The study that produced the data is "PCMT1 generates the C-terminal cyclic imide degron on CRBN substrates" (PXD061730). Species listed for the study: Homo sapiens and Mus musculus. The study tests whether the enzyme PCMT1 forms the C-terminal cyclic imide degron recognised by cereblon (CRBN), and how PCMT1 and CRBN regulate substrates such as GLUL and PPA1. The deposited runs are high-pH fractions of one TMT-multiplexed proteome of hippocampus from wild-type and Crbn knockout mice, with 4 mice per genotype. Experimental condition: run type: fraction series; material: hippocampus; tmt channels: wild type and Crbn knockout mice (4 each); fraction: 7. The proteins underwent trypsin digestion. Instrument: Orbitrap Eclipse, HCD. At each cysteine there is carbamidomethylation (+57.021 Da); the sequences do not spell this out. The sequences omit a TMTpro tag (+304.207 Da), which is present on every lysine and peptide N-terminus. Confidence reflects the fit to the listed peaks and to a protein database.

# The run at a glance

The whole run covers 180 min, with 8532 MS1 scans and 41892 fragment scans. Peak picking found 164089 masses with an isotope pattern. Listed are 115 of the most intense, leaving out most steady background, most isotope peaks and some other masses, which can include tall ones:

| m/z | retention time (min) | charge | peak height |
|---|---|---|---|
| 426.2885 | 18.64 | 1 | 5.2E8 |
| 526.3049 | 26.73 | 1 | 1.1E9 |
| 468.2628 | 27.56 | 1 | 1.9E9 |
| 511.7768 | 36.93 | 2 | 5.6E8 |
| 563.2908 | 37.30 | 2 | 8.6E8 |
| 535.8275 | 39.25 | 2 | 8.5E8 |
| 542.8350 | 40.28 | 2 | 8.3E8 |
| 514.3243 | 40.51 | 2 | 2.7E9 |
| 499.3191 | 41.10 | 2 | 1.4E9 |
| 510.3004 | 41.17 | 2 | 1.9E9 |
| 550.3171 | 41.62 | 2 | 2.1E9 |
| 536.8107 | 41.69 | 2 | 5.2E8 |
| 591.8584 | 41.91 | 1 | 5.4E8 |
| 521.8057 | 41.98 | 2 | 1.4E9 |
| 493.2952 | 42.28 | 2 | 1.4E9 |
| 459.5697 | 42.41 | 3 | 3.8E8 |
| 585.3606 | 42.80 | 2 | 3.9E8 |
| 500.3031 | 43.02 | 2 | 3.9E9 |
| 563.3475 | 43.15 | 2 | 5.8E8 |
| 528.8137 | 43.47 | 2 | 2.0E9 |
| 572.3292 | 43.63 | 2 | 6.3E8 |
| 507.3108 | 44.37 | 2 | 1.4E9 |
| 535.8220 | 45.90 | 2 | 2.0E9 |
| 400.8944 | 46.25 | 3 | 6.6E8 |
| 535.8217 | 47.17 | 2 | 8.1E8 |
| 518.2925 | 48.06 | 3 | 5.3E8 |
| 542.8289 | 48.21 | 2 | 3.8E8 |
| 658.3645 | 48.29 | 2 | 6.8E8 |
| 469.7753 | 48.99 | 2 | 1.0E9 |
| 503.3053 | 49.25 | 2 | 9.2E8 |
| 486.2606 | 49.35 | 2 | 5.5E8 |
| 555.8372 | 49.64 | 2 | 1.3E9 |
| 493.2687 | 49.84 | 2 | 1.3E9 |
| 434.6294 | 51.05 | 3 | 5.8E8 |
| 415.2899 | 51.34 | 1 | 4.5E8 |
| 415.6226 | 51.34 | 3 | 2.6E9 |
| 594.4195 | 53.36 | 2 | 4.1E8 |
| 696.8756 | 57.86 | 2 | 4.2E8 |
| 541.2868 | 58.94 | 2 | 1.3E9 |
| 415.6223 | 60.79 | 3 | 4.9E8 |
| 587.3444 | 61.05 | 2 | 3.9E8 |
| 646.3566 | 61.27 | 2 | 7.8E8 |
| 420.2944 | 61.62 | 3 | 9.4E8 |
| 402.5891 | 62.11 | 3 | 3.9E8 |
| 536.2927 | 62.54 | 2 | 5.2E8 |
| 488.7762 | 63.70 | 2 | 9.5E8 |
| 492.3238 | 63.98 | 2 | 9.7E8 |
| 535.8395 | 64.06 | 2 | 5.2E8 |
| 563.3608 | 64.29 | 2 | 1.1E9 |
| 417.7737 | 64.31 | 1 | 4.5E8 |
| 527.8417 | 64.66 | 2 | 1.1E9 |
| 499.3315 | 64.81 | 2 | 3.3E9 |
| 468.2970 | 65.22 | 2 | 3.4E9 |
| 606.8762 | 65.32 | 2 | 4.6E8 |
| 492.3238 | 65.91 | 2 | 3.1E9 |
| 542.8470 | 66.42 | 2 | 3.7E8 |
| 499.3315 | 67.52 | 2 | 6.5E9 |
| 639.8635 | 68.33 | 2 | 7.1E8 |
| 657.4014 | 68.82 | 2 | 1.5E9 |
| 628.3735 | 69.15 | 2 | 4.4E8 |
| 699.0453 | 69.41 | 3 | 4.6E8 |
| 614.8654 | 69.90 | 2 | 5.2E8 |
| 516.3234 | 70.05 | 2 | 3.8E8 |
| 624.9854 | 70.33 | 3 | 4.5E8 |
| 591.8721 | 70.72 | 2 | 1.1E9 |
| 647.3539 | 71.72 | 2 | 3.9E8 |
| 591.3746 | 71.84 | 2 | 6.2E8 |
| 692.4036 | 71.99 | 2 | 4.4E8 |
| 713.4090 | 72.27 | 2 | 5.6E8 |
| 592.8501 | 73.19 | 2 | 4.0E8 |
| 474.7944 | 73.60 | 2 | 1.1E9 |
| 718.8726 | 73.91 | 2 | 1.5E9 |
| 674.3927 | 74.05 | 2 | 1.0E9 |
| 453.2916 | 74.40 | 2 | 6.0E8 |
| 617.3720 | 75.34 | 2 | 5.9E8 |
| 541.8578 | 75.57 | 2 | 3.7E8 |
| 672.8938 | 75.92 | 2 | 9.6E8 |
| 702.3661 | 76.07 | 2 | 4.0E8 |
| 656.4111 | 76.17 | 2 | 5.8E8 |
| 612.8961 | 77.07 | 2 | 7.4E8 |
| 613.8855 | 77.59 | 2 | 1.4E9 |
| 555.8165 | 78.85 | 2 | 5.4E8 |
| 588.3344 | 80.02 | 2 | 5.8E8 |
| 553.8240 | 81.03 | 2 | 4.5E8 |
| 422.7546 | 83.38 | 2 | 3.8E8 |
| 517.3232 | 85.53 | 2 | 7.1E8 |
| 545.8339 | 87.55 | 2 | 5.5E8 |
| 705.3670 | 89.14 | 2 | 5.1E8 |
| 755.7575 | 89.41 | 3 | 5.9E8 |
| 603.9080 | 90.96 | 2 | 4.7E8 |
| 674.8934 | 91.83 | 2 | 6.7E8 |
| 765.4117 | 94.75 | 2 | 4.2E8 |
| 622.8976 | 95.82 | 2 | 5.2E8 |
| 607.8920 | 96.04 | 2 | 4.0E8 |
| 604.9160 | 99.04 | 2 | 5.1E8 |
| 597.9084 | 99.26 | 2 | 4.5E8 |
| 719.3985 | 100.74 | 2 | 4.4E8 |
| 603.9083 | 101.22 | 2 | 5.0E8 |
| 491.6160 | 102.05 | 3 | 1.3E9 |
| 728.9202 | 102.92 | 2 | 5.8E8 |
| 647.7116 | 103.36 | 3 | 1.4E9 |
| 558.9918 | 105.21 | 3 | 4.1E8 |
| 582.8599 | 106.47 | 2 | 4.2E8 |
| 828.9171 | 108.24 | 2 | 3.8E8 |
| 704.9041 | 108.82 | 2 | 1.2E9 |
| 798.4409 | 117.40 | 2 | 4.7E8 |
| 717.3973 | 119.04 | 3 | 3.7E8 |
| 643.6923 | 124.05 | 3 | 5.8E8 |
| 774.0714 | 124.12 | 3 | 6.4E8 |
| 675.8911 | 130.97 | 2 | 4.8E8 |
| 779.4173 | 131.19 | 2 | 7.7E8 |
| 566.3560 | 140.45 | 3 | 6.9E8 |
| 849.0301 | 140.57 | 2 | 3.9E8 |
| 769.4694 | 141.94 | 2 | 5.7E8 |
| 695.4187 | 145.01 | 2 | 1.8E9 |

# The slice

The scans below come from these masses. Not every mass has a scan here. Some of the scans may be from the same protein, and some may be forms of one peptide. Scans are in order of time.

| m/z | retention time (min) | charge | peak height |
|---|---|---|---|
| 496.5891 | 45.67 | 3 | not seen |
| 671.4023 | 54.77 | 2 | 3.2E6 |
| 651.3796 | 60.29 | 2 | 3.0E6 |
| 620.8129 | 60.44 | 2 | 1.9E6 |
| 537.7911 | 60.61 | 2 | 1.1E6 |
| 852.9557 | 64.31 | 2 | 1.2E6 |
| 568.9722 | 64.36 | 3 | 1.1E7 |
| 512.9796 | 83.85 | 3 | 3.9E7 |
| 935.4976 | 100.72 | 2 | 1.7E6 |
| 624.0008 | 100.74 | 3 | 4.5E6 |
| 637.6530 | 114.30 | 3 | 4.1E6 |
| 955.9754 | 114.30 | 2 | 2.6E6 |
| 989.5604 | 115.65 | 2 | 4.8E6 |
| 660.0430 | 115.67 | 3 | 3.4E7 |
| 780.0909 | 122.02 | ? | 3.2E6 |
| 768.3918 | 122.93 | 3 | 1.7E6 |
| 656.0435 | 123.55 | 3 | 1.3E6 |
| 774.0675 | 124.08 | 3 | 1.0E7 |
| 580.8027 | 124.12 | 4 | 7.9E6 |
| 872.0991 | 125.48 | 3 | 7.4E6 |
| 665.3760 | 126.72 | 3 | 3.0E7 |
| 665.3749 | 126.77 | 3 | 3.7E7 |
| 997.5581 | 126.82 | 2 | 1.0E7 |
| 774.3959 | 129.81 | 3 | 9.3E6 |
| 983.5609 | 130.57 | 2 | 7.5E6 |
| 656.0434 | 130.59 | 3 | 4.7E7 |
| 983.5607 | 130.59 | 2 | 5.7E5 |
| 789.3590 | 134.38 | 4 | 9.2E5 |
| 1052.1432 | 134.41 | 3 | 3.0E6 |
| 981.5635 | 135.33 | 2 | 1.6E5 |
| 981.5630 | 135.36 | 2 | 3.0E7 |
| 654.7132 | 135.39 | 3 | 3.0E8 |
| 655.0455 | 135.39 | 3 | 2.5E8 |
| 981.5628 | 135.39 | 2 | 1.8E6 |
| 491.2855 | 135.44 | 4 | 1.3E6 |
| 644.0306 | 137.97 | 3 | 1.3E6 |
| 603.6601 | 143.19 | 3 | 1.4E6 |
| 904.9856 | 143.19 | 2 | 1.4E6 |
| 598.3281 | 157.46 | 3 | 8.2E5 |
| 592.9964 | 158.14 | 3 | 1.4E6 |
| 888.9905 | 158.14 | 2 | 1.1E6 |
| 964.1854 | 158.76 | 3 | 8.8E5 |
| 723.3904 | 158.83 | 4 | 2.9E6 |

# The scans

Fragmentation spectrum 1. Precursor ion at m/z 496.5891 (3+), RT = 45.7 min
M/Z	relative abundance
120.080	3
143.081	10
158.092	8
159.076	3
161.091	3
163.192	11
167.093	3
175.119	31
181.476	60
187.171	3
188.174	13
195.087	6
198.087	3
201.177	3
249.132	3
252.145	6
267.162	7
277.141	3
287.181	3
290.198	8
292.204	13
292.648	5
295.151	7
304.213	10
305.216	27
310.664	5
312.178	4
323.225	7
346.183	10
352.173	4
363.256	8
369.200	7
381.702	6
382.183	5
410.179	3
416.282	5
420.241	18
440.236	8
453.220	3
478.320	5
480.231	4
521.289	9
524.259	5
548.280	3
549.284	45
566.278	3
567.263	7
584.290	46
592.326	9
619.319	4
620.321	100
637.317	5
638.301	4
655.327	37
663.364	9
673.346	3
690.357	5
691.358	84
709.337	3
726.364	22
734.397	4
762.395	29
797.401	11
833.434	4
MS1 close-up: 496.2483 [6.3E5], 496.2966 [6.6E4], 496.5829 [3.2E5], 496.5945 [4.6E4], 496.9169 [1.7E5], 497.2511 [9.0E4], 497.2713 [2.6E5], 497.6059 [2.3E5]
Peptide call: DEAAAAASGAGHR (near certain)
Protein: Hyaluronic acid binding protein 4 (Habp4, E9QKB2)
Labelled peaks: 175.119 y1, 312.178 y2, 369.200 y3, 440.236 y4, 249.132 y5++, 584.290 y6, 292.648 y6++, 655.327 y7, 726.364 y8, 797.401 y9, 420.241 b1, 549.284 b2, 620.321 b3, 691.358 b4, 762.395 b5, 833.434 b6, 158.092 y1-NH3, 295.151 y2-NH3, 352.173 y3-NH3, 480.231 y5-NH3, 566.278 y6-H2O, 567.263 y6-NH3, 637.317 y7-H2O, 638.301 y7-NH3, 709.337 y8-NH3, 673.346 b4-H2O, 521.289 a2, 592.326 a3, 663.364 a4, 734.397 a5, 143.081 int(AA), 159.076 int(AS), 167.093 int(GH-CO), 195.087 int(GH), 305.216 cleaved tag

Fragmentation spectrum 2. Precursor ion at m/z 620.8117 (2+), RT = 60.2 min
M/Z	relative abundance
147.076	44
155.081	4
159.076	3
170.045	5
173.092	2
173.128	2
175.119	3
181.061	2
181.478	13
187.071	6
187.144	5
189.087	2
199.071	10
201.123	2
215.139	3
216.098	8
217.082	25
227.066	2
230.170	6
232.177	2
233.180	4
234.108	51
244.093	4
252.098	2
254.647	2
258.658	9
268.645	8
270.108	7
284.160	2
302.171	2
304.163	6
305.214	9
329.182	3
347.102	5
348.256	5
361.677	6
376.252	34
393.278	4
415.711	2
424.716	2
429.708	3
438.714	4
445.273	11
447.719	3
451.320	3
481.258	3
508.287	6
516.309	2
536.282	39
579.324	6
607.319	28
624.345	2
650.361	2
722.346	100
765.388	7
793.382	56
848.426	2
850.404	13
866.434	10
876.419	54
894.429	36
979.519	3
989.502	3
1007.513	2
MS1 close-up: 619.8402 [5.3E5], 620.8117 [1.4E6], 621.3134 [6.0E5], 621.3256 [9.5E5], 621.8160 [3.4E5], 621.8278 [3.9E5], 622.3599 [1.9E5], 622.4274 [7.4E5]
Peptide call: ACADATLSQ (near certain)
Protein: Guanine nucleotide-binding protein G(I)/G(S)/G(T) subunit beta-1 (Gnb1, P62874)
Labelled peaks: 147.076 y1, 234.108 y2, 376.252 b1, 536.282 b2, 607.319 b3, 722.346 b4, 793.382 b5, 894.429 b6, 1007.513 b7, 216.098 y2-H2O, 217.082 y2-NH3, 329.182 y3-H2O, 876.419 b6-H2O, 989.502 b7-H2O, 348.256 a1, 508.287 a2, 579.324 a3, 765.388 a5, 866.434 a6, 979.519 a7, 155.081 int(AT-H2O), 159.076 int(AD-CO), 173.092 int(AT), 173.128 int(LS-CO), 187.071 int(AD), 187.144 int(TL-CO), 201.123 int(LS), 215.139 int(TL), 284.160 int(TLS-H2O), 302.171 int(TLS), 347.102 int(CAD), 305.214 cleaved tag

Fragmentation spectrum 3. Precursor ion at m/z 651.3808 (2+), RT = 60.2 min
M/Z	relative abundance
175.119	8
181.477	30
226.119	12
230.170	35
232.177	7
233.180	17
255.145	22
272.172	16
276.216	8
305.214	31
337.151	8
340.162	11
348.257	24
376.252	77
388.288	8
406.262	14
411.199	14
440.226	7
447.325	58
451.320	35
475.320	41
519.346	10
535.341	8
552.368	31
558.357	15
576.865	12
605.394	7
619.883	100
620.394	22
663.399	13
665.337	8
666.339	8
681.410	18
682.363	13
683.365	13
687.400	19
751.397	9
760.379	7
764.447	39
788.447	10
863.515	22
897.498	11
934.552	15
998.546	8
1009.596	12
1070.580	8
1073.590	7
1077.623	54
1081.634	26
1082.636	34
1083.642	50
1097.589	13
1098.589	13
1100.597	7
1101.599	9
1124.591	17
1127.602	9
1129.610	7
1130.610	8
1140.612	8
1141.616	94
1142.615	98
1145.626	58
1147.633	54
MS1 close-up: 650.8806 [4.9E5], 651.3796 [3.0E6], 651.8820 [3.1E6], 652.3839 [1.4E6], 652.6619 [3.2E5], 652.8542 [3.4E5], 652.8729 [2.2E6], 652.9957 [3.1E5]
Peptide call: TITPQNAPR (very likely)
Protein: Bcl-2-associated transcription factor 1 (Bclaf1, Q8K019)
Labelled peaks: 175.119 y1, 272.172 y2, 682.363 y6, 406.262 b1, 519.346 b2, 620.394 b3, 255.145 y2-NH3, 440.226 y4-NH3, 665.337 y6-NH3, 305.214 cleaved tag

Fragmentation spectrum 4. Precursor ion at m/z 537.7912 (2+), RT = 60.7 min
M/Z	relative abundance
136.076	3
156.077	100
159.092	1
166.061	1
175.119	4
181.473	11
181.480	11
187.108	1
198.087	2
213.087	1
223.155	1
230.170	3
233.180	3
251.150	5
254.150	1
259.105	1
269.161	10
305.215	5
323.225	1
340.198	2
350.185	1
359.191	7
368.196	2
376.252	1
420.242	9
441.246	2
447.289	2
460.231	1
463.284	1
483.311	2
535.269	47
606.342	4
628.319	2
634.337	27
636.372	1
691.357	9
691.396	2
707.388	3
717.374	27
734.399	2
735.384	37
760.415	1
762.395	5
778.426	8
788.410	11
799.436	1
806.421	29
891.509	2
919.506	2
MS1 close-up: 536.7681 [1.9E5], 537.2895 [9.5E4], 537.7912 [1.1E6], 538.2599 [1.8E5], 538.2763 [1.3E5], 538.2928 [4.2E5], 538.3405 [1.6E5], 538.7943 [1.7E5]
Peptide call: DDVTALH (near certain)
Protein: Signal recognition particle subunit SRP72 (Srp72, F8VQC1)
Labelled peaks: 156.077 y1, 269.161 y2, 340.198 y3, 441.246 y4, 420.242 b1, 535.269 b2, 634.337 b3, 735.384 b4, 806.421 b5, 919.506 b6, 251.150 y2-H2O, 717.374 b4-H2O, 788.410 b5-H2O, 606.342 a3, 707.388 a4, 778.426 a5, 891.509 a6, 305.215 cleaved tag

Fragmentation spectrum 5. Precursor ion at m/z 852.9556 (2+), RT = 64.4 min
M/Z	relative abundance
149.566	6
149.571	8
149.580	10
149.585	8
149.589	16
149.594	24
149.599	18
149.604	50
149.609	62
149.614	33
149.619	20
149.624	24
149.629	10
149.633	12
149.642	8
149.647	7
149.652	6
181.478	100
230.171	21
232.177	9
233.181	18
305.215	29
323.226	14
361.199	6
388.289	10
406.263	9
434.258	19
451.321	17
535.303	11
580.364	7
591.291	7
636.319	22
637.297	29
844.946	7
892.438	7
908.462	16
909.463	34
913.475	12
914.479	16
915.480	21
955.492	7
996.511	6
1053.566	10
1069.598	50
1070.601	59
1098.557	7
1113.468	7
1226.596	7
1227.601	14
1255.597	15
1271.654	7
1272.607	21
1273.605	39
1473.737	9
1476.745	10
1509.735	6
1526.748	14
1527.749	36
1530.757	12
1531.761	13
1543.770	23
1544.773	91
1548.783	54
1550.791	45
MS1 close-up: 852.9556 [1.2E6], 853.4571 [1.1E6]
Peptide call: ESDGFREEK (very likely)
Protein: Bcl-2-associated transcription factor 1 (Bclaf1, Q8K019)
Labelled peaks: 451.321 y1, 580.364 y2, 1069.598 y6, 535.303 y6++, 1271.654 y8, 434.258 b1, 636.319 b3, 996.511 b6, 406.263 a1, 305.215 cleaved tag, 1070.601 y6 isotope

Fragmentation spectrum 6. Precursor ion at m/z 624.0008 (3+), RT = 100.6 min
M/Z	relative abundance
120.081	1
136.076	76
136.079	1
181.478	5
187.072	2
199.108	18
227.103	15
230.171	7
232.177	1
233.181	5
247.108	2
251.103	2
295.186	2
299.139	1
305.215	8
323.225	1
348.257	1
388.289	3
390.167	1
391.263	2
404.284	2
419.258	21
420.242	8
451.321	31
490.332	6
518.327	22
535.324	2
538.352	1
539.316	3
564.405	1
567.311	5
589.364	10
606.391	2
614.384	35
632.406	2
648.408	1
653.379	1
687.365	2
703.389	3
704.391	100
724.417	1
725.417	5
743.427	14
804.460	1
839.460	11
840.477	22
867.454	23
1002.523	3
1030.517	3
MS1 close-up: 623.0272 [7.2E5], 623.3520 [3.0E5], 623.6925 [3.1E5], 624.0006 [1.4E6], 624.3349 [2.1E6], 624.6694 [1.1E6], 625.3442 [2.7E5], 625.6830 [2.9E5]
Peptide call: NVADYYPEYK (near certain)
Protein: V-type proton ATPase subunit d 1 (Atp6v0d1, P51863)
Labelled peaks: 451.321 y1, 614.384 y2, 743.427 y3, 840.477 y4, 419.258 b1, 518.327 b2, 589.364 b3, 704.391 b4, 867.454 b5, 1030.517 b6, 725.417 y3-H2O, 687.365 b4-NH3, 391.263 a1, 490.332 a2, 839.460 a5, 1002.523 a6, 187.072 int(AD), 199.108 int(PE-CO), 227.103 int(PE), 390.167 int(YPE), 136.076 imm(Y), 305.215 cleaved tag

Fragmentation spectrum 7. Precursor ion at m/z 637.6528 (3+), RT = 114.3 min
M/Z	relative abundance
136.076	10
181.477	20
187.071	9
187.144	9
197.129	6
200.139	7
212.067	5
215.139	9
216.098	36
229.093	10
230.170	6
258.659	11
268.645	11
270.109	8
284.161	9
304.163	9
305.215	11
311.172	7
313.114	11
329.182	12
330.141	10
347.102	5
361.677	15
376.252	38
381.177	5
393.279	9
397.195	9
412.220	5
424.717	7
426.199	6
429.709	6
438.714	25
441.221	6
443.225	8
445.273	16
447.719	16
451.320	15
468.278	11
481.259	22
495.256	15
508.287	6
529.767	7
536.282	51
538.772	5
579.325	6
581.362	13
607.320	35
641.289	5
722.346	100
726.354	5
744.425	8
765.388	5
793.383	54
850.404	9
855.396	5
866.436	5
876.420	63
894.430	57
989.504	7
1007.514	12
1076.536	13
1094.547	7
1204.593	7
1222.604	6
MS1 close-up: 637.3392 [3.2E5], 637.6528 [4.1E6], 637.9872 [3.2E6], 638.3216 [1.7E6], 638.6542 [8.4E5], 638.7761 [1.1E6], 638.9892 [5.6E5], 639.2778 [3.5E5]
Relative to scan 2, the neutral mass is about 670.33 Da heavier. The peaks in common include that scan's b1, b2, b3, b4, b5, b6 and b7.
Peptide call: ACADATLSQITNNID (near certain)
Protein: Guanine nucleotide-binding protein G(I)/G(S)/G(T) subunit beta-1 (Gnb1, P62874)
Labelled peaks: 376.252 b1, 536.282 b2, 607.320 b3, 722.346 b4, 793.383 b5, 894.430 b6, 1007.514 b7, 1094.547 b8, 1222.604 b9, 876.420 b6-H2O, 989.504 b7-H2O, 1076.536 b8-H2O, 1204.593 b9-H2O, 508.287 a2, 579.325 a3, 765.388 a5, 866.436 a6, 187.071 int(AD), 187.144 int(TL-CO), 197.129 int(TL-H2O), 215.139 int(TL), 216.098 int(SQ), 229.093 int(NN), 311.172 int(LSQ-H2O), 329.182 int(LSQ), 330.141 int(TNN), 347.102 int(CAD), 443.225 int(ITNN), 305.215 cleaved tag

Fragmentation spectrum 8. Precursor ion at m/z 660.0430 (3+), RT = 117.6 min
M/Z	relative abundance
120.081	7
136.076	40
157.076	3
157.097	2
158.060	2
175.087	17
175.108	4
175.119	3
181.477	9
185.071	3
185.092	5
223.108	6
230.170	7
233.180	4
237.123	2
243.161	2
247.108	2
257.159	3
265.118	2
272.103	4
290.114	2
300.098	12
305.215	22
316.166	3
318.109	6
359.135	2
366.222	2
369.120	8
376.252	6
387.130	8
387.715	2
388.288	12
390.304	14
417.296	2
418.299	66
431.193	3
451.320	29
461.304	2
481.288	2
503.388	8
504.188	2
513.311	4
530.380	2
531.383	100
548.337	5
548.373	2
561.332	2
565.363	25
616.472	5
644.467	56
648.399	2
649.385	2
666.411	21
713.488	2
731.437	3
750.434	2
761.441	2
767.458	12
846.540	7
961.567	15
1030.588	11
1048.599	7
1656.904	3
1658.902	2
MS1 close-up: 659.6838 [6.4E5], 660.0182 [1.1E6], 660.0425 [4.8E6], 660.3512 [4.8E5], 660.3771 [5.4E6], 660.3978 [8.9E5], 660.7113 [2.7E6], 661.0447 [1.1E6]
Peptide call: LIIW[Oxidation]DSYTTNK (very likely)
Protein: Guanine nucleotide-binding protein G(I)/G(S)/G(T) subunit beta-1 (Gnb1, P62874) (or a close relative)
Labelled peaks: 451.320 y1, 565.363 y2, 666.411 y3, 767.458 y4, 418.299 b1, 531.383 b2, 644.467 b3, 846.540 b4, 961.567 b5, 1048.599 b6, 548.337 y2-NH3, 648.399 y3-H2O, 649.385 y3-NH3, 750.434 y4-NH3, 1030.588 b6-H2O, 390.304 a1, 503.388 a2, 616.472 a3, 237.123 int(YT-CO), 247.108 int(YT-H2O), 265.118 int(YT), 290.114 int(W[Oxidation]D-CO), 316.166 int(IW[Oxidation]), 318.109 int(W[Oxidation]D), 431.193 int(IW[Oxidation]D), 136.076 imm(Y), 305.215 cleaved tag

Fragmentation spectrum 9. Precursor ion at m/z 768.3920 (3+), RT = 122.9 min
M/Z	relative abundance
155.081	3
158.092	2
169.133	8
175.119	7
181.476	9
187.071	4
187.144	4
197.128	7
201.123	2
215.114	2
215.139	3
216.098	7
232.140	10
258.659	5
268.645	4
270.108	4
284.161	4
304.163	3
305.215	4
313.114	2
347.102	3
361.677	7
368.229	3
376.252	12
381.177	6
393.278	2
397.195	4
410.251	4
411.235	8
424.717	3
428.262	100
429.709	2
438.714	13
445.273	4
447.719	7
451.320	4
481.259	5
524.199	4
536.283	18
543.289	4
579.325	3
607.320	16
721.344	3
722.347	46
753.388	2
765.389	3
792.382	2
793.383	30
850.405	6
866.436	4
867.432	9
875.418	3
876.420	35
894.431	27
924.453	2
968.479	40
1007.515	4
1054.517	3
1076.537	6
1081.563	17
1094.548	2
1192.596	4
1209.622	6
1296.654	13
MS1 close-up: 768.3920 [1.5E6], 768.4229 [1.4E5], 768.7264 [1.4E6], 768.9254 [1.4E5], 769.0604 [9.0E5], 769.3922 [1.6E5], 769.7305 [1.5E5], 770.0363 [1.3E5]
Peptide call: ACADATLSQITNN[Ammonia-loss]IDPVGR (toss-up); else ACADATLSQITN[Ammonia-loss]NIDPVGR (long shot)
The doubt is over which residue is modified.
Protein: Guanine nucleotide-binding protein G(I)/G(S)/G(T) subunit beta-1 (Gnb1, P62874), if the peptide is right
Labelled peaks, taking the likeliest candidate: 175.119 y1, 232.140 y2, 428.262 y4, 543.289 y5, 753.388 y7, 867.432 y8, 968.479 y9, 1081.563 y10, 1209.622 y11, 1296.654 y12, 376.252 b1, 536.283 b2, 607.320 b3, 722.347 b4, 793.383 b5, 894.431 b6, 1007.515 b7, 1094.548 b8, 158.092 y1-NH3, 215.114 y2-NH3, 410.251 y4-H2O, 411.235 y4-NH3, 850.405 y8-NH3, 1192.596 y11-NH3, 876.420 b6-H2O, 1076.537 b8-H2O, 579.325 a3, 765.389 a5, 866.436 a6, 169.133 int(PV-CO), 187.071 int(AD), 187.144 int(TL-CO), 197.128 int(PV), 201.123 int(LS), 215.139 int(TL), 216.098 int(SQ), 313.114 int(TNN[Ammonia-loss]), 347.102 int(CAD), 305.215 cleaved tag

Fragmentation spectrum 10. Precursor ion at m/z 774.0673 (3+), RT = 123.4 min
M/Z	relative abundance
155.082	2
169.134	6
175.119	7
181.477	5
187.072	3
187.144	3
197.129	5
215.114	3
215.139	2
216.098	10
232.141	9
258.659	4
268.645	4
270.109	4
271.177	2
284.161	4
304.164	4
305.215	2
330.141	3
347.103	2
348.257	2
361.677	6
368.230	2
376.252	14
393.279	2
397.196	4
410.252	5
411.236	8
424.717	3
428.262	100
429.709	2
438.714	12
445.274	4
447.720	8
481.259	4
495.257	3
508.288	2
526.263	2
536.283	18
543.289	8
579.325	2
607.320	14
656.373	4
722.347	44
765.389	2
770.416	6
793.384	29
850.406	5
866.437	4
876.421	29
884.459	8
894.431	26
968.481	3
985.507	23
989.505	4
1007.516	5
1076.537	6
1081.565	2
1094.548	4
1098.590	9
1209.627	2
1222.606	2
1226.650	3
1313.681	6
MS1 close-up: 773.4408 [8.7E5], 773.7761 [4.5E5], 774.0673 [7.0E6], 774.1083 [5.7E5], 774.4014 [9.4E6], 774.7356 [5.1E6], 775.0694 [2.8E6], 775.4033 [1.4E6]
Against scan 7, the neutral mass is about 409.24 Da heavier. Recurring here: scan 7's b2, b3, b4, b5, b6, b7, b8 and b9.
Peptide call: ACADATLSQITNNIDPVGR (near certain)
Protein: Guanine nucleotide-binding protein G(I)/G(S)/G(T) subunit beta-1 (Gnb1, P62874)
Labelled peaks: 175.119 y1, 232.141 y2, 428.262 y4, 543.289 y5, 656.373 y6, 770.416 y7, 884.459 y8, 985.507 y9, 1098.590 y10, 1226.650 y11, 1313.681 y12, 376.252 b1, 536.283 b2, 607.320 b3, 722.347 b4, 793.384 b5, 894.431 b6, 1007.516 b7, 1094.548 b8, 1222.606 b9, 215.114 y2-NH3, 410.252 y4-H2O, 411.236 y4-NH3, 526.263 y5-NH3, 968.481 y9-NH3, 1081.565 y10-NH3, 1209.627 y11-NH3, 876.421 b6-H2O, 989.505 b7-H2O, 1076.537 b8-H2O, 348.257 a1, 508.288 a2, 579.325 a3, 765.389 a5, 866.437 a6, 169.134 int(PV-CO), 187.072 int(AD), 187.144 int(TL-CO), 197.129 int(PV), 215.139 int(TL), 216.098 int(SQ), 330.141 int(TNN), 347.103 int(CAD), 305.215 cleaved tag

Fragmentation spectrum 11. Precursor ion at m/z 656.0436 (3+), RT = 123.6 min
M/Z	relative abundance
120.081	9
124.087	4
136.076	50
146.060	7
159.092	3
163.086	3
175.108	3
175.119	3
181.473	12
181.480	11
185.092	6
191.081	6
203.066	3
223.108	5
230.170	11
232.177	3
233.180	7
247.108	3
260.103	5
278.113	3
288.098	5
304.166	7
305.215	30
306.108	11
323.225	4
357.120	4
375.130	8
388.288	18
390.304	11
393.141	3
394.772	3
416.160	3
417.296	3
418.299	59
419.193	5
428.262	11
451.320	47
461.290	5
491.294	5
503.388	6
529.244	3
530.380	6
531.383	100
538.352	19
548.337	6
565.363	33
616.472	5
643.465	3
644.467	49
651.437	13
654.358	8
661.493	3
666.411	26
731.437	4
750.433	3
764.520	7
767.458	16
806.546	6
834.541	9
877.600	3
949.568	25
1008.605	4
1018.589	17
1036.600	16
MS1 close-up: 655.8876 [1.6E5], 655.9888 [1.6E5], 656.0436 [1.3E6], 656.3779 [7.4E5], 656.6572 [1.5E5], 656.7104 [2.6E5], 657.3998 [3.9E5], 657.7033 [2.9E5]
Relative to scan 8, the neutral mass is about 12.00 Da lighter. The peaks in common include that scan's b1, b2, b3, y1, y2, y3 and y4. Moved by the same mass: scan 8's b4 to 834.541, b5 to 949.568, b6 to 1036.600.
Peptide call: LIIW[Trp->Kynurenin]DSYTTNK (very likely)
Protein: Guanine nucleotide-binding protein G(I)/G(S)/G(T) subunit beta-1 (Gnb1, P62874) (or a close relative)
Labelled peaks: 451.320 y1, 565.363 y2, 666.411 y3, 767.458 y4, 418.299 b1, 531.383 b2, 644.467 b3, 834.541 b4, 949.568 b5, 1036.600 b6, 548.337 y2-NH3, 750.433 y4-NH3, 1018.589 b6-H2O, 390.304 a1, 503.388 a2, 616.472 a3, 806.546 a4, 1008.605 a6, 203.066 int(DS), 278.113 int(W[Trp->Kynurenin]D-CO), 304.166 int(IW[Trp->Kynurenin]), 306.108 int(W[Trp->Kynurenin]D), 375.130 int(W[Trp->Kynurenin]DS-H2O), 393.141 int(W[Trp->Kynurenin]DS), 419.193 int(IW[Trp->Kynurenin]D), 136.076 imm(Y), 159.092 imm(W), 305.215 cleaved tag

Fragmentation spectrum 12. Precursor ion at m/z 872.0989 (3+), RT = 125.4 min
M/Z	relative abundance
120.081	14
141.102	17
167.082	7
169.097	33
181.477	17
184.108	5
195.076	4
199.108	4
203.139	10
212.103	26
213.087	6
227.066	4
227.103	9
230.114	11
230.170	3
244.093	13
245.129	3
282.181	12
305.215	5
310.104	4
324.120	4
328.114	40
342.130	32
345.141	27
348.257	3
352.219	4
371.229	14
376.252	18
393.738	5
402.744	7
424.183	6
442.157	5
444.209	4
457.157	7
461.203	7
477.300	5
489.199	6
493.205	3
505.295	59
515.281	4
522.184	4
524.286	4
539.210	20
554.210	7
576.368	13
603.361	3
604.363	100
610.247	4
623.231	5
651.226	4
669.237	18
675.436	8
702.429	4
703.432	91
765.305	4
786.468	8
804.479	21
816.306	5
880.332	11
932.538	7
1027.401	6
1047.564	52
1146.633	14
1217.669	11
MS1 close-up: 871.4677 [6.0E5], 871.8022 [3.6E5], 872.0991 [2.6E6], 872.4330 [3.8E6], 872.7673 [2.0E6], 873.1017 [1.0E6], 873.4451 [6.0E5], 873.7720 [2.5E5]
Peptide call: AEVVTQDVAPNPDDPEDFPALA (near certain)
Protein: Hyaluronic acid binding protein 4 (Habp4, E9QKB2)
Labelled peaks: 203.139 y2, 371.229 y4, 376.252 b1, 505.295 b2, 604.363 b3, 703.432 b4, 804.479 b5, 932.538 b6, 1047.564 b7, 1146.633 b8, 1217.669 b9, 786.468 b5-H2O, 348.257 a1, 477.300 a2, 576.368 a3, 675.436 a4, 141.102 int(AP-CO), 169.097 int(AP), 184.108 int(PN-CO), 199.108 int(PE-CO), 212.103 int(PN), 213.087 int(PD), 227.103 int(PE), 230.114 int(TQ), 244.093 int(QD), 245.129 int(FP), 282.181 int(PAL), 324.120 int(DPE-H2O), 328.114 int(PDD), 342.130 int(DPE), 345.141 int(TQD), 424.183 int(PNPD), 442.157 int(NPDD), 444.209 int(VTQD), 457.157 int(DDPE), 489.199 int(PEDF), 539.210 int(PNPDD), 554.210 int(PDDPE), 669.237 int(PDDPED), 120.081 imm(F), 305.215 cleaved tag

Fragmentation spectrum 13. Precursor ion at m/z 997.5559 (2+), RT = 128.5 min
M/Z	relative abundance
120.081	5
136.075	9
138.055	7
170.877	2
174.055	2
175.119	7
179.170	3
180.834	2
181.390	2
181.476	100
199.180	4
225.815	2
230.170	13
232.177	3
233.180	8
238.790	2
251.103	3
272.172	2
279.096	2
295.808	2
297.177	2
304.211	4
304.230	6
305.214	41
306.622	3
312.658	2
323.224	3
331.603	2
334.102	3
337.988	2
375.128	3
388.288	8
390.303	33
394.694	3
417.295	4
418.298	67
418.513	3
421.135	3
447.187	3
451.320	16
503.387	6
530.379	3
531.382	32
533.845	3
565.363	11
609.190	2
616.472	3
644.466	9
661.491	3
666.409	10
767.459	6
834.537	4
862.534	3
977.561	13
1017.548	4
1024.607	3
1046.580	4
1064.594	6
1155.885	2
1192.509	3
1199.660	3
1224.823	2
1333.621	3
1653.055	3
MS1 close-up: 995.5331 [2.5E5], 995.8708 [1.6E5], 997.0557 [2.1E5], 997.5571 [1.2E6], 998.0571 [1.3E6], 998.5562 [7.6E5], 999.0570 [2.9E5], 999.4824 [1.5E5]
Against scan 8, this peptide measures about 15.99 Da heavier. Shared peaks include scan 8's b1, b2, b3, y1, y2, y3 and y4. Shifted by that mass: scan 8's b4 to 862.534, b5 to 977.561, b6 to 1064.594.
Peptide call: LIIW[Dioxidation]DSYTTNK (very likely)
Protein: Guanine nucleotide-binding protein G(I)/G(S)/G(T) subunit beta-1 (Gnb1, P62874) (or a close relative)
Labelled peaks: 451.320 y1, 565.363 y2, 666.409 y3, 767.459 y4, 1017.548 y6, 418.298 b1, 531.382 b2, 644.466 b3, 862.534 b4, 977.561 b5, 1064.594 b6, 1333.621 y8-NH3, 1046.580 b6-H2O, 390.303 a1, 503.387 a2, 616.472 a3, 834.537 a4, 251.103 int(SY), 334.102 int(W[Dioxidation]D), 421.135 int(W[Dioxidation]DS), 447.187 int(IW[Dioxidation]D), 136.075 imm(Y), 305.214 cleaved tag

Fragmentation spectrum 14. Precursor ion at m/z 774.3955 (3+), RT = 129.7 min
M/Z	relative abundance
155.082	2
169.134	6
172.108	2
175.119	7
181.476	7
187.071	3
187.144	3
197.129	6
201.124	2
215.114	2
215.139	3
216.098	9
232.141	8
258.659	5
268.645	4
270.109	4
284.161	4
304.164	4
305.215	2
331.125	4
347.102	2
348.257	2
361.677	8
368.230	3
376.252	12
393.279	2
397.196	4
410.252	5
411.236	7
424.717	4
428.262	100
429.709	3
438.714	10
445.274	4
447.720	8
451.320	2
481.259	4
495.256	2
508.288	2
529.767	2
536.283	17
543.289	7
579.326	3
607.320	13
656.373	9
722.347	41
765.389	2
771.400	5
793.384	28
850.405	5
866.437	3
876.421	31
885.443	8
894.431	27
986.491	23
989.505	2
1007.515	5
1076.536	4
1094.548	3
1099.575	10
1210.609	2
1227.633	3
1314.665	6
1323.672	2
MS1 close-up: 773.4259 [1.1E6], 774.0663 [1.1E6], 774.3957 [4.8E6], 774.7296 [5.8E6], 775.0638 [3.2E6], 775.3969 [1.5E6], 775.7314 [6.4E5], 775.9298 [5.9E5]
Compared with scan 10, this peptide measures about 0.98 Da heavier. The peaks in common include scan 10's b6, b7, b8, y1, y2, y4, y5 and y6. Shifted by that mass: that scan's y7 to 771.400, y8 to 885.443, y9 to 986.491, y10 to 1099.575, y11 to 1227.633.
Peptide call: ACADATLSQITNN[Deamidated]IDPVGR (near certain)
Protein: Guanine nucleotide-binding protein G(I)/G(S)/G(T) subunit beta-1 (Gnb1, P62874)
Labelled peaks: 175.119 y1, 232.141 y2, 428.262 y4, 543.289 y5, 656.373 y6, 771.400 y7, 885.443 y8, 986.491 y9, 1099.575 y10, 1227.633 y11, 1314.665 y12, 376.252 b1, 536.283 b2, 607.320 b3, 722.347 b4, 793.384 b5, 894.431 b6, 1007.515 b7, 1094.548 b8, 215.114 y2-NH3, 410.252 y4-H2O, 411.236 y4-NH3, 1210.609 y11-NH3, 876.421 b6-H2O, 989.505 b7-H2O, 1076.536 b8-H2O, 348.257 a1, 508.288 a2, 579.326 a3, 765.389 a5, 866.437 a6, 169.134 int(PV-CO), 187.071 int(AD), 187.144 int(TL-CO), 197.129 int(PV), 201.124 int(LS), 215.139 int(TL), 216.098 int(SQ), 331.125 int(TNN[Deamidated]), 347.102 int(CAD), 305.215 cleaved tag

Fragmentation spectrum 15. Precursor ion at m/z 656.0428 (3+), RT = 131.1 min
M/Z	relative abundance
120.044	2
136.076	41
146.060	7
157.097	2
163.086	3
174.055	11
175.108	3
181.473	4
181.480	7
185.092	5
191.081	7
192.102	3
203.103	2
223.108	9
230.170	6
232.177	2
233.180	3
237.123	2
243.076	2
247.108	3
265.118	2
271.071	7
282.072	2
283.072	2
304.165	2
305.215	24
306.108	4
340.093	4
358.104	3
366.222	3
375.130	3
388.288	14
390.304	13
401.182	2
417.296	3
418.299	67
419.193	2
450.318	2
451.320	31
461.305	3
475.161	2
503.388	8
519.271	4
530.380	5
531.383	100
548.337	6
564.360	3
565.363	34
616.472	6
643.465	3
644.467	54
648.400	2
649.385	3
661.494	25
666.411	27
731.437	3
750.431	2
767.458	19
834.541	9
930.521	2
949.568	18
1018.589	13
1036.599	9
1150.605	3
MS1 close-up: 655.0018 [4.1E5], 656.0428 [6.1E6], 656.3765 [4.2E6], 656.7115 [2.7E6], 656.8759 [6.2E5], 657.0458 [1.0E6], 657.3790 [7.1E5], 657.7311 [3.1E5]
Same precursor as scan 11, but 7 min later. Recurring here: that scan's b3, b4, b5, b6, y1, y2, y3 and y4.
Peptide call: LIIW[Trp->Kynurenin]DSYTTNK (very likely)
Protein: Guanine nucleotide-binding protein G(I)/G(S)/G(T) subunit beta-1 (Gnb1, P62874) (or a close relative)
Labelled peaks: 451.320 y1, 565.363 y2, 666.411 y3, 767.458 y4, 930.521 y5, 418.299 b1, 531.383 b2, 644.467 b3, 834.541 b4, 949.568 b5, 1036.599 b6, 548.337 y2-NH3, 648.400 y3-H2O, 649.385 y3-NH3, 750.431 y4-NH3, 1018.589 b6-H2O, 390.304 a1, 503.388 a2, 616.472 a3, 175.108 int(TT-CO), 185.092 int(TT-H2O), 203.103 int(TT), 237.123 int(YT-CO), 247.108 int(YT-H2O), 265.118 int(YT), 304.165 int(IW[Trp->Kynurenin]), 306.108 int(W[Trp->Kynurenin]D), 419.193 int(IW[Trp->Kynurenin]D), 136.076 imm(Y), 305.215 cleaved tag

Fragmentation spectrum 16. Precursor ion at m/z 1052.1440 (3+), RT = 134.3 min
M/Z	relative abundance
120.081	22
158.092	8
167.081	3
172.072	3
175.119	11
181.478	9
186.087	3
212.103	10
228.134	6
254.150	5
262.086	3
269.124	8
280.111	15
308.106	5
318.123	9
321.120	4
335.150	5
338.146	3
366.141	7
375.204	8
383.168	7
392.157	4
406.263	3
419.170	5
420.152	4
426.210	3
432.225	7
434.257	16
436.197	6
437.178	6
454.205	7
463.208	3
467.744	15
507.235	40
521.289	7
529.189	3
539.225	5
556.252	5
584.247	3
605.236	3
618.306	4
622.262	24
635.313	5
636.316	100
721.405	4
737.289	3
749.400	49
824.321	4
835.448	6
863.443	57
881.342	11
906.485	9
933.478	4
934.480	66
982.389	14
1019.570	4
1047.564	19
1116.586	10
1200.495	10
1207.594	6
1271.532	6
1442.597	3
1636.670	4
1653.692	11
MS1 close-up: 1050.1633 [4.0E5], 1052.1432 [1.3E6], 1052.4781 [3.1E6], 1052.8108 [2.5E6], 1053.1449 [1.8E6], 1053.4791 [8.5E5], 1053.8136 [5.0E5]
Peptide call: ESDINAICFFPNGNAFATGSDDATCR (near certain)
Protein: Guanine nucleotide-binding protein G(I)/G(S)/G(T) subunit beta-1 (Gnb1, P62874)
Labelled peaks: 175.119 y1, 335.150 y2, 436.197 y3, 507.235 y4, 622.262 y5, 737.289 y6, 824.321 y7, 881.342 y8, 982.389 y9, 1200.495 y11, 1271.532 y12, 1442.597 y14, 1653.692 y16, 434.257 b1, 521.289 b2, 636.316 b3, 749.400 b4, 863.443 b5, 934.480 b6, 1047.564 b7, 1207.594 b8, 158.092 y1-NH3, 318.123 y2-NH3, 419.170 y3-NH3, 605.236 y5-NH3, 1636.670 y16-NH3, 618.306 b3-H2O, 406.263 a1, 721.405 a4, 835.448 a5, 906.485 a6, 1019.570 a7, 172.072 int(NG), 186.087 int(NA), 212.103 int(PN), 228.134 int(IN), 262.086 int(TC), 269.124 int(PNG), 280.111 int(CF-CO), 308.106 int(CF), 383.168 int(PNGN), 454.205 int(PNGNA), 120.081 imm(F)

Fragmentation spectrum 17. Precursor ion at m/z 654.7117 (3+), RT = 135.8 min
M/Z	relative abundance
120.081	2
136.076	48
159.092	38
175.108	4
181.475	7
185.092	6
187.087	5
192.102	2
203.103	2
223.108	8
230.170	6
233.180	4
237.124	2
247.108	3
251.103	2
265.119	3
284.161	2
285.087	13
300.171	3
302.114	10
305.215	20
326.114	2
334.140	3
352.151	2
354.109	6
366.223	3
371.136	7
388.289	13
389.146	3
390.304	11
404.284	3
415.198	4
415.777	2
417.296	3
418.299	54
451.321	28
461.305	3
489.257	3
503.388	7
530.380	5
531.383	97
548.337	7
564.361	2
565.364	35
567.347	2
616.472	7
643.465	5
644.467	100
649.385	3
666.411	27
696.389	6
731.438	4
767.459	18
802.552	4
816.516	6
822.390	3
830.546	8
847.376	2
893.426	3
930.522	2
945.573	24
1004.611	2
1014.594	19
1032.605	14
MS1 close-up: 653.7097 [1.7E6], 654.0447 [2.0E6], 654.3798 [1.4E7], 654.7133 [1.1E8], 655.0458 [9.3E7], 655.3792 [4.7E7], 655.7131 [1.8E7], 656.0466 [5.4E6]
Against scan 15, this peptide measures about 3.99 Da lighter. Shared peaks include scan 15's b1, b2, b3, y1, y2, y3, y4 and y5. Shifted by that mass: that scan's b4 to 830.546, b5 to 945.573, b6 to 1032.605.
Peptide call: LIIWDSYTTNK (near certain)
Protein: Guanine nucleotide-binding protein G(I)/G(S)/G(T) subunit beta-1 (Gnb1, P62874) (or a close relative)
Labelled peaks: 451.321 y1, 565.364 y2, 666.411 y3, 767.459 y4, 930.522 y5, 418.299 b1, 531.383 b2, 644.467 b3, 830.546 b4, 945.573 b5, 1032.605 b6, 548.337 y2-NH3, 649.385 y3-NH3, 1014.594 b6-H2O, 390.304 a1, 503.388 a2, 616.472 a3, 802.552 a4, 1004.611 a6, 175.108 int(TT-CO), 185.092 int(TT-H2O), 203.103 int(TT), 223.108 int(SY-CO), 237.124 int(YT-CO), 247.108 int(YT-H2O), 251.103 int(SY), 265.119 int(YT), 300.171 int(IW), 302.114 int(WD), 334.140 int(SYT-H2O), 352.151 int(SYT), 371.136 int(WDS-H2O), 389.146 int(WDS), 415.198 int(IWD), 136.076 imm(Y), 159.092 imm(W), 305.215 cleaved tag

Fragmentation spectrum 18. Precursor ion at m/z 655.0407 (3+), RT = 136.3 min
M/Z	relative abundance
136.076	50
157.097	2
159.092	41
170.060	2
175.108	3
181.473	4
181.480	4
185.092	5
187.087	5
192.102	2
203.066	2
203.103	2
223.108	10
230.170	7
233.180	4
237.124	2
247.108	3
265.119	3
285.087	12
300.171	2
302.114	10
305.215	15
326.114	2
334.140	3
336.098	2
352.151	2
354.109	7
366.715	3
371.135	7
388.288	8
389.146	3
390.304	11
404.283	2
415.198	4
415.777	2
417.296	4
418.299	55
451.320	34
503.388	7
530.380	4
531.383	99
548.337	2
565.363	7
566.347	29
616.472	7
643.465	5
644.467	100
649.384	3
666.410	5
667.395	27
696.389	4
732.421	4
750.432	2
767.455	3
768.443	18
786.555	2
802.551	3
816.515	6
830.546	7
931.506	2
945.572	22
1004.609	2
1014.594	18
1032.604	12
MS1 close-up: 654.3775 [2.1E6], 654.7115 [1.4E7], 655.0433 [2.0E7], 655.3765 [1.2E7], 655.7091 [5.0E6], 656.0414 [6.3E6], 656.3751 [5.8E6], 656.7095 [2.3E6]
Compared with scan 17, this peptide measures about 0.99 Da heavier. Recurring here: scan 17's b1, b2, b3, b4, b5, b6 and y1. Moved by the same mass: scan 17's y2 to 566.347, y3 to 667.395, y4 to 768.443, y5 to 931.506.
Peptide call: LIIWDSYTTN[Deamidated]K (very likely)
Protein: Guanine nucleotide-binding protein G(I)/G(S)/G(T) subunit beta-1 (Gnb1, P62874) (or a close relative)
Labelled peaks: 451.320 y1, 566.347 y2, 667.395 y3, 768.443 y4, 931.506 y5, 418.299 b1, 531.383 b2, 644.467 b3, 830.546 b4, 945.572 b5, 1032.604 b6, 548.337 y2-H2O, 649.384 y3-H2O, 750.432 y4-H2O, 1014.594 b6-H2O, 390.304 a1, 503.388 a2, 616.472 a3, 802.551 a4, 1004.609 a6, 175.108 int(TT-CO), 185.092 int(TT-H2O), 203.066 int(DS), 203.103 int(TT), 237.124 int(YT-CO), 247.108 int(YT-H2O), 265.119 int(YT), 300.171 int(IW), 302.114 int(WD), 334.140 int(SYT-H2O), 352.151 int(SYT), 371.135 int(WDS-H2O), 389.146 int(WDS), 415.198 int(IWD), 136.076 imm(Y), 159.092 imm(W), 305.215 cleaved tag

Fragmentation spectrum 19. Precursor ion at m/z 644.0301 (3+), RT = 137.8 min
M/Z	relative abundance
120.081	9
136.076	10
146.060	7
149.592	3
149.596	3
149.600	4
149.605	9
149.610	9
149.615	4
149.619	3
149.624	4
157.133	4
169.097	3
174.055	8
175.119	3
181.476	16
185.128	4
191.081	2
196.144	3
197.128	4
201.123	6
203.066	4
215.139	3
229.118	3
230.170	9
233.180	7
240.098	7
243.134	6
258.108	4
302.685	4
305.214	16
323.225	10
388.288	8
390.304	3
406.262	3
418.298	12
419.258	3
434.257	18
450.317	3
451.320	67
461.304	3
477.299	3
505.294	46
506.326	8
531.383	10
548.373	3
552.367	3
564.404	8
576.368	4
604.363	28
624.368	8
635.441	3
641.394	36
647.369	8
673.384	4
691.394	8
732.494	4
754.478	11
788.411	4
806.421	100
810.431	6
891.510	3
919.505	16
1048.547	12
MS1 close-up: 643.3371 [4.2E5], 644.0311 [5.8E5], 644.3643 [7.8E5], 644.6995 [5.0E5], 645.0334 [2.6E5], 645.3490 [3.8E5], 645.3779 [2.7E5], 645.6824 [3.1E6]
Peptide call: EAVSDLEQLW[Trp->Kynurenin]K (very likely)
Protein: Signal recognition particle subunit SRP72 (Srp72, F8VQC1)
Labelled peaks: 451.320 y1, 641.394 y2, 754.478 y3, 434.257 b1, 505.294 b2, 604.363 b3, 691.394 b4, 806.421 b5, 919.505 b6, 1048.547 b7, 624.368 y2-NH3, 673.384 b4-H2O, 788.411 b5-H2O, 406.262 a1, 477.299 a2, 576.368 a3, 891.510 a6, 201.123 int(DL-CO), 203.066 int(SD), 215.139 int(LE-CO), 229.118 int(DL), 240.098 int(EQ-H2O), 243.134 int(LE), 258.108 int(EQ), 305.214 cleaved tag

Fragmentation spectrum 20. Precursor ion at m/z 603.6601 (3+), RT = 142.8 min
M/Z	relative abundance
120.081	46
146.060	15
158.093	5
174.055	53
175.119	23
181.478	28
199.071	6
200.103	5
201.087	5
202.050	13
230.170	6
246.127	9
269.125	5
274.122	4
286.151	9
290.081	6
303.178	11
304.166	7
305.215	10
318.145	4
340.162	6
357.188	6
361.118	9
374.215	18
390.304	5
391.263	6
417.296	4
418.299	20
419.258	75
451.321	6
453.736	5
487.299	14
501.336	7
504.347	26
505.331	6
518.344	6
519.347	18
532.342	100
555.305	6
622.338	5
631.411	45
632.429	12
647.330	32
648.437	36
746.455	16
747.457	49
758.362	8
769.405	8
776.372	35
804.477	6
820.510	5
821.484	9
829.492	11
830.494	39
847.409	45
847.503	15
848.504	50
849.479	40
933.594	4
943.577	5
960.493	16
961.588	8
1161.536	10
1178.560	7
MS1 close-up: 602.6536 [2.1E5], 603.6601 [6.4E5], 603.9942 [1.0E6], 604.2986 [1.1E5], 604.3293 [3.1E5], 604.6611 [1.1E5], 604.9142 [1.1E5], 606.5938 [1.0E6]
Peptide call: NIVW[Dioxidation]IAECIAQR (very likely)
Protein: V-type proton ATPase subunit d 1 (Atp6v0d1, P51863)
Labelled peaks: 175.119 y1, 303.178 y2, 374.215 y3, 487.299 y4, 647.330 y5, 776.372 y6, 847.409 y7, 960.493 y8, 1178.560 y9, 419.258 b1, 532.342 b2, 631.411 b3, 849.479 b4, 158.093 y1-NH3, 286.151 y2-NH3, 357.188 y3-NH3, 758.362 y6-H2O, 1161.536 y9-NH3, 391.263 a1, 504.347 a2, 821.484 a4, 200.103 int(AQ), 201.087 int(AE), 246.127 int(CI-CO), 274.122 int(CI), 290.081 int(EC), 318.145 int(VW[Dioxidation]), 361.118 int(AEC), 305.215 cleaved tag

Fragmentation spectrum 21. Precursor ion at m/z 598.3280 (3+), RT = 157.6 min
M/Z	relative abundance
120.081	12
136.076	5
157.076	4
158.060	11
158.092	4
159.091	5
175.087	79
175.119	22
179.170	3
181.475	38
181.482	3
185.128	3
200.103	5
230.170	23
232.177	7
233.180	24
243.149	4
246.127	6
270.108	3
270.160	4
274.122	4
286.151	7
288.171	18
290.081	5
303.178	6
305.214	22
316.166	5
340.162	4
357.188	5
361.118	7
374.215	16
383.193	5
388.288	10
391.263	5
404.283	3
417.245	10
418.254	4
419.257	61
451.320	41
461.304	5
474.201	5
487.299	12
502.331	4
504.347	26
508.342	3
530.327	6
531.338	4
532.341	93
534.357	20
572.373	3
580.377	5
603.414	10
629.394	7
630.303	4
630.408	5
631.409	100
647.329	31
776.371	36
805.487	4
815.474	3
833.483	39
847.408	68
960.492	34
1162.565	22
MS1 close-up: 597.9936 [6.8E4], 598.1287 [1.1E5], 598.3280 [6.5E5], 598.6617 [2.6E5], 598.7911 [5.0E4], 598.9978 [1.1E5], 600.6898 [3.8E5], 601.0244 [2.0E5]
Relative to scan 20, the neutral mass is about 16.00 Da lighter. Shared peaks include scan 20's y1, y2, y3, y4, y5, y6, y7 and y8. Moved by the same mass: that scan's b4 to 833.483, y9 to 1162.565.
Peptide call: NIVW[Oxidation]IAECIAQR (very likely)
Protein: V-type proton ATPase subunit d 1 (Atp6v0d1, P51863)
Labelled peaks: 175.119 y1, 303.178 y2, 374.215 y3, 487.299 y4, 647.329 y5, 776.371 y6, 847.408 y7, 960.492 y8, 1162.565 y9, 419.257 b1, 532.341 b2, 631.409 b3, 833.483 b4, 158.092 y1-NH3, 286.151 y2-NH3, 357.188 y3-NH3, 630.303 y5-NH3, 815.474 b4-H2O, 391.263 a1, 504.347 a2, 603.414 a3, 805.487 a4, 185.128 int(IA), 200.103 int(AQ), 246.127 int(CI-CO), 274.122 int(CI), 288.171 int(W[Oxidation]I-CO), 290.081 int(EC), 316.166 int(W[Oxidation]I), 361.118 int(AEC), 474.201 int(IAEC), 159.091 imm(W), 305.214 cleaved tag

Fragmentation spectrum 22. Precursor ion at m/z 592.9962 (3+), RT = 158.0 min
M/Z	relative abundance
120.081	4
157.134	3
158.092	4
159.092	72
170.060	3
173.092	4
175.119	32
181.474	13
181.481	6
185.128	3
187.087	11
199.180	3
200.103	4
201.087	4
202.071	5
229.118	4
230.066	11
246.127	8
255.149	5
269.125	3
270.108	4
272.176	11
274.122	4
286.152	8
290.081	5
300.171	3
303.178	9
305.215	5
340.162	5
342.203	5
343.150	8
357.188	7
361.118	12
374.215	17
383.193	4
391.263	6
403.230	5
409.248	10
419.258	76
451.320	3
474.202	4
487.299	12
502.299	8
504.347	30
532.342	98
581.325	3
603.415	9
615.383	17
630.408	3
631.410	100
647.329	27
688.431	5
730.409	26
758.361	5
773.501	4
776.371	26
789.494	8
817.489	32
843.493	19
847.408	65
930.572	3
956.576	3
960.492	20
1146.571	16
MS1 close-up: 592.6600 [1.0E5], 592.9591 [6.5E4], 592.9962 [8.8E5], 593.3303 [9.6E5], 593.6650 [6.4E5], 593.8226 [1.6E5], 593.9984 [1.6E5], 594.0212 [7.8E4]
Compared with scan 21, the neutral mass is about 16.00 Da lighter. The peaks in common include scan 21's y1, y2, y3, y4, y5, y6, y7 and y8. Shifted by that mass: scan 21's b4 to 817.489, y9 to 1146.571.
Peptide call: NIVWIAECIAQR (near certain)
Protein: V-type proton ATPase subunit d 1 (Atp6v0d1, P51863)
Labelled peaks: 175.119 y1, 303.178 y2, 374.215 y3, 487.299 y4, 647.329 y5, 776.371 y6, 847.408 y7, 960.492 y8, 1146.571 y9, 419.258 b1, 532.342 b2, 631.410 b3, 817.489 b4, 930.572 b5, 158.092 y1-NH3, 286.152 y2-NH3, 357.188 y3-NH3, 758.361 y6-H2O, 391.263 a1, 504.347 a2, 603.415 a3, 789.494 a4, 157.134 int(IA-CO), 173.092 int(AE-CO), 185.128 int(IA), 200.103 int(AQ), 201.087 int(AE), 246.127 int(CI-CO), 272.176 int(WI-CO), 274.122 int(CI), 290.081 int(EC), 300.171 int(WI), 361.118 int(AEC), 474.202 int(IAEC), 159.092 imm(W), 305.215 cleaved tag

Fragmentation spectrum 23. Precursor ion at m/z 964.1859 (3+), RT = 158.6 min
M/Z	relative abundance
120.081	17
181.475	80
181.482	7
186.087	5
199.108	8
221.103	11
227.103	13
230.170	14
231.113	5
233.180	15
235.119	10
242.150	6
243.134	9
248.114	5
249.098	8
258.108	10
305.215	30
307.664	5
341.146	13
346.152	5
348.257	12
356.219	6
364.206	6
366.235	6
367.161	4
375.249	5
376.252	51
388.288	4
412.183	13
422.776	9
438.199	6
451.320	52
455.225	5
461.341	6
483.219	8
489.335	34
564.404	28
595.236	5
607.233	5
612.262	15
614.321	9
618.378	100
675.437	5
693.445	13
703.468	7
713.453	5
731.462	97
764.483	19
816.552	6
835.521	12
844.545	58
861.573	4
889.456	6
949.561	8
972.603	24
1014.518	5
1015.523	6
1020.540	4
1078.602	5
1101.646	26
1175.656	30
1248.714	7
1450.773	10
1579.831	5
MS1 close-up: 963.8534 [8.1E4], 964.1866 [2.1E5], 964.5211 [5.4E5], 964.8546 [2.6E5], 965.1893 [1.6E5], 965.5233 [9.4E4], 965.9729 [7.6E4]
Peptide call: AIELLQEFSDQHPENAAEIK (near certain)
Protein: Signal recognition particle subunit SRP72 (Srp72, F8VQC1)
Labelled peaks: 451.320 y1, 564.404 y2, 693.445 y3, 764.483 y4, 835.521 y5, 949.561 y6, 1078.602 y7, 1175.656 y8, 376.252 b1, 489.335 b2, 618.378 b3, 731.462 b4, 844.545 b5, 972.603 b6, 1101.646 b7, 1248.714 b8, 1450.773 b10, 675.437 y3-H2O, 713.453 b4-H2O, 348.257 a1, 461.341 a2, 703.468 a4, 816.552 a5, 186.087 int(NA), 199.108 int(PE-CO), 227.103 int(PE), 235.119 int(HP), 242.150 int(LQ), 243.134 int(IE), 258.108 int(QE), 341.146 int(PEN), 356.219 int(IEL), 412.183 int(PENA), 483.219 int(PENAA), 612.262 int(PENAAE), 120.081 imm(F), 305.215 cleaved tag

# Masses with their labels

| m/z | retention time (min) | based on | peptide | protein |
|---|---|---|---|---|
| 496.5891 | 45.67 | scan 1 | DEAAAAASGAGHR | Habp4 |
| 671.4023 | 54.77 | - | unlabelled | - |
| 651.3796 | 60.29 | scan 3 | TITPQNAPR | Bclaf1 |
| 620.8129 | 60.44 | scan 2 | ACADATLSQ | Gnb1 |
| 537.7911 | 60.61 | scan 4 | DDVTALH | Srp72 |
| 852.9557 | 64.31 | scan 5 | ESDGFREEK | Bclaf1 |
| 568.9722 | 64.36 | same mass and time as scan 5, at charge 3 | ESDGFREEK | Bclaf1 |
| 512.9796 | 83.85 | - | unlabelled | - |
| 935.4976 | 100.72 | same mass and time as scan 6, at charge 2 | NVADYYPEYK | Atp6v0d1 |
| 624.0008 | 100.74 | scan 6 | NVADYYPEYK | Atp6v0d1 |
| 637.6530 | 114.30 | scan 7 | ACADATLSQITNNID | Gnb1 |
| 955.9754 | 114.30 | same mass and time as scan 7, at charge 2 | ACADATLSQITNNID | Gnb1 |
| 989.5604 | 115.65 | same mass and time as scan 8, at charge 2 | LIIW[Oxidation]DSYTTNK | Gnb1 (or a close relative) |
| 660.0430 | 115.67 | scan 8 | LIIW[Oxidation]DSYTTNK | Gnb1 (or a close relative) |
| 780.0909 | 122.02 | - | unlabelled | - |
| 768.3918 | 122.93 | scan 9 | ACADATLSQITNN[Ammonia-loss]IDPVGR (only a guess) | Gnb1, if the peptide is right |
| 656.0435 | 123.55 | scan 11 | LIIW[Trp->Kynurenin]DSYTTNK | Gnb1 (or a close relative) |
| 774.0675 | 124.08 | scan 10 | ACADATLSQITNNIDPVGR | Gnb1 |
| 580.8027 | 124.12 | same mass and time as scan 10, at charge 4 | ACADATLSQITNNIDPVGR | Gnb1 |
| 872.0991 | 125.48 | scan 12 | AEVVTQDVAPNPDDPEDFPALA | Habp4 |
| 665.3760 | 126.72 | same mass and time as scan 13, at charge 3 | LIIW[Dioxidation]DSYTTNK | Gnb1 (or a close relative) |
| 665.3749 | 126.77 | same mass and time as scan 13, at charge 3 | LIIW[Dioxidation]DSYTTNK | Gnb1 (or a close relative) |
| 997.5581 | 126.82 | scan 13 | LIIW[Dioxidation]DSYTTNK | Gnb1 (or a close relative) |
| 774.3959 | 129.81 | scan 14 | ACADATLSQITNN[Deamidated]IDPVGR | Gnb1 |
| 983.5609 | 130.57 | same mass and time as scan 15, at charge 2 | LIIW[Trp->Kynurenin]DSYTTNK | Gnb1 (or a close relative) |
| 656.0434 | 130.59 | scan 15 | LIIW[Trp->Kynurenin]DSYTTNK | Gnb1 (or a close relative) |
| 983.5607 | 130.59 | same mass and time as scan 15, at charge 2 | LIIW[Trp->Kynurenin]DSYTTNK | Gnb1 (or a close relative) |
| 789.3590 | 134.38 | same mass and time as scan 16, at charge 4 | ESDINAICFFPNGNAFATGSDDATCR | Gnb1 |
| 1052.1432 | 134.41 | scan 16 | ESDINAICFFPNGNAFATGSDDATCR | Gnb1 |
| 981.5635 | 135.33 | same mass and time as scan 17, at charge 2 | LIIWDSYTTNK | Gnb1 (or a close relative) |
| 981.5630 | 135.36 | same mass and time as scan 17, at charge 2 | LIIWDSYTTNK | Gnb1 (or a close relative) |
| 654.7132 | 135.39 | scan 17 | LIIWDSYTTNK | Gnb1 (or a close relative) |
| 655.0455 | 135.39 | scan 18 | LIIWDSYTTN[Deamidated]K | Gnb1 (or a close relative) |
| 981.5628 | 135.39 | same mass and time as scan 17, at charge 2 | LIIWDSYTTNK | Gnb1 (or a close relative) |
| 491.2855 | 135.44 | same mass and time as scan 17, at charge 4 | LIIWDSYTTNK | Gnb1 (or a close relative) |
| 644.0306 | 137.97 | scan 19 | EAVSDLEQLW[Trp->Kynurenin]K | Srp72 |
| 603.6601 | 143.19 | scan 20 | NIVW[Dioxidation]IAECIAQR | Atp6v0d1 |
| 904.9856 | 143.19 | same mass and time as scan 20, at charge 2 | NIVW[Dioxidation]IAECIAQR | Atp6v0d1 |
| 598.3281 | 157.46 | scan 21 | NIVW[Oxidation]IAECIAQR | Atp6v0d1 |
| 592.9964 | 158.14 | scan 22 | NIVWIAECIAQR | Atp6v0d1 |
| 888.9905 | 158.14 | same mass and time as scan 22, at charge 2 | NIVWIAECIAQR | Atp6v0d1 |
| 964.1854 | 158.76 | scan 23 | AIELLQEFSDQHPENAAEIK | Srp72 |
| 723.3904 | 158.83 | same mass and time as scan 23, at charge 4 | AIELLQEFSDQHPENAAEIK | Srp72 |

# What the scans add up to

- Scans 1 and 12: 2 peptides of Hyaluronic acid binding protein 4 (Habp4, E9QKB2). These scans cover residues 59-71 and 391-412 of its 412 residues.
- Scans 2, 7, 8, 10, 11, 13, 14, 15, 16, 17 and 18: 5 peptides of Guanine nucleotide-binding protein G(I)/G(S)/G(T) subunit beta-1 (Gnb1, P62874). These scans cover residues 24-42, 79-89 and 226-251 of its 340 residues. 1 of the peptides could also come from a close relative. Scan 9 may belong here too.
- Scans 3 and 5: 2 peptides of Bcl-2-associated transcription factor 1 (Bclaf1, Q8K019). These scans cover residues 303-311 and 447-455 of its 919 residues.
- Scans 4, 19 and 23: 3 peptides of Signal recognition particle subunit SRP72 (Srp72, F8VQC1). These scans cover residues 43-49, 357-376 and 465-475 of its 671 residues.
- Scans 6, 20, 21 and 22: 2 peptides of V-type proton ATPase subunit d 1 (Atp6v0d1, P51863). These scans cover residues 266-275 and 328-339 of its 351 residues.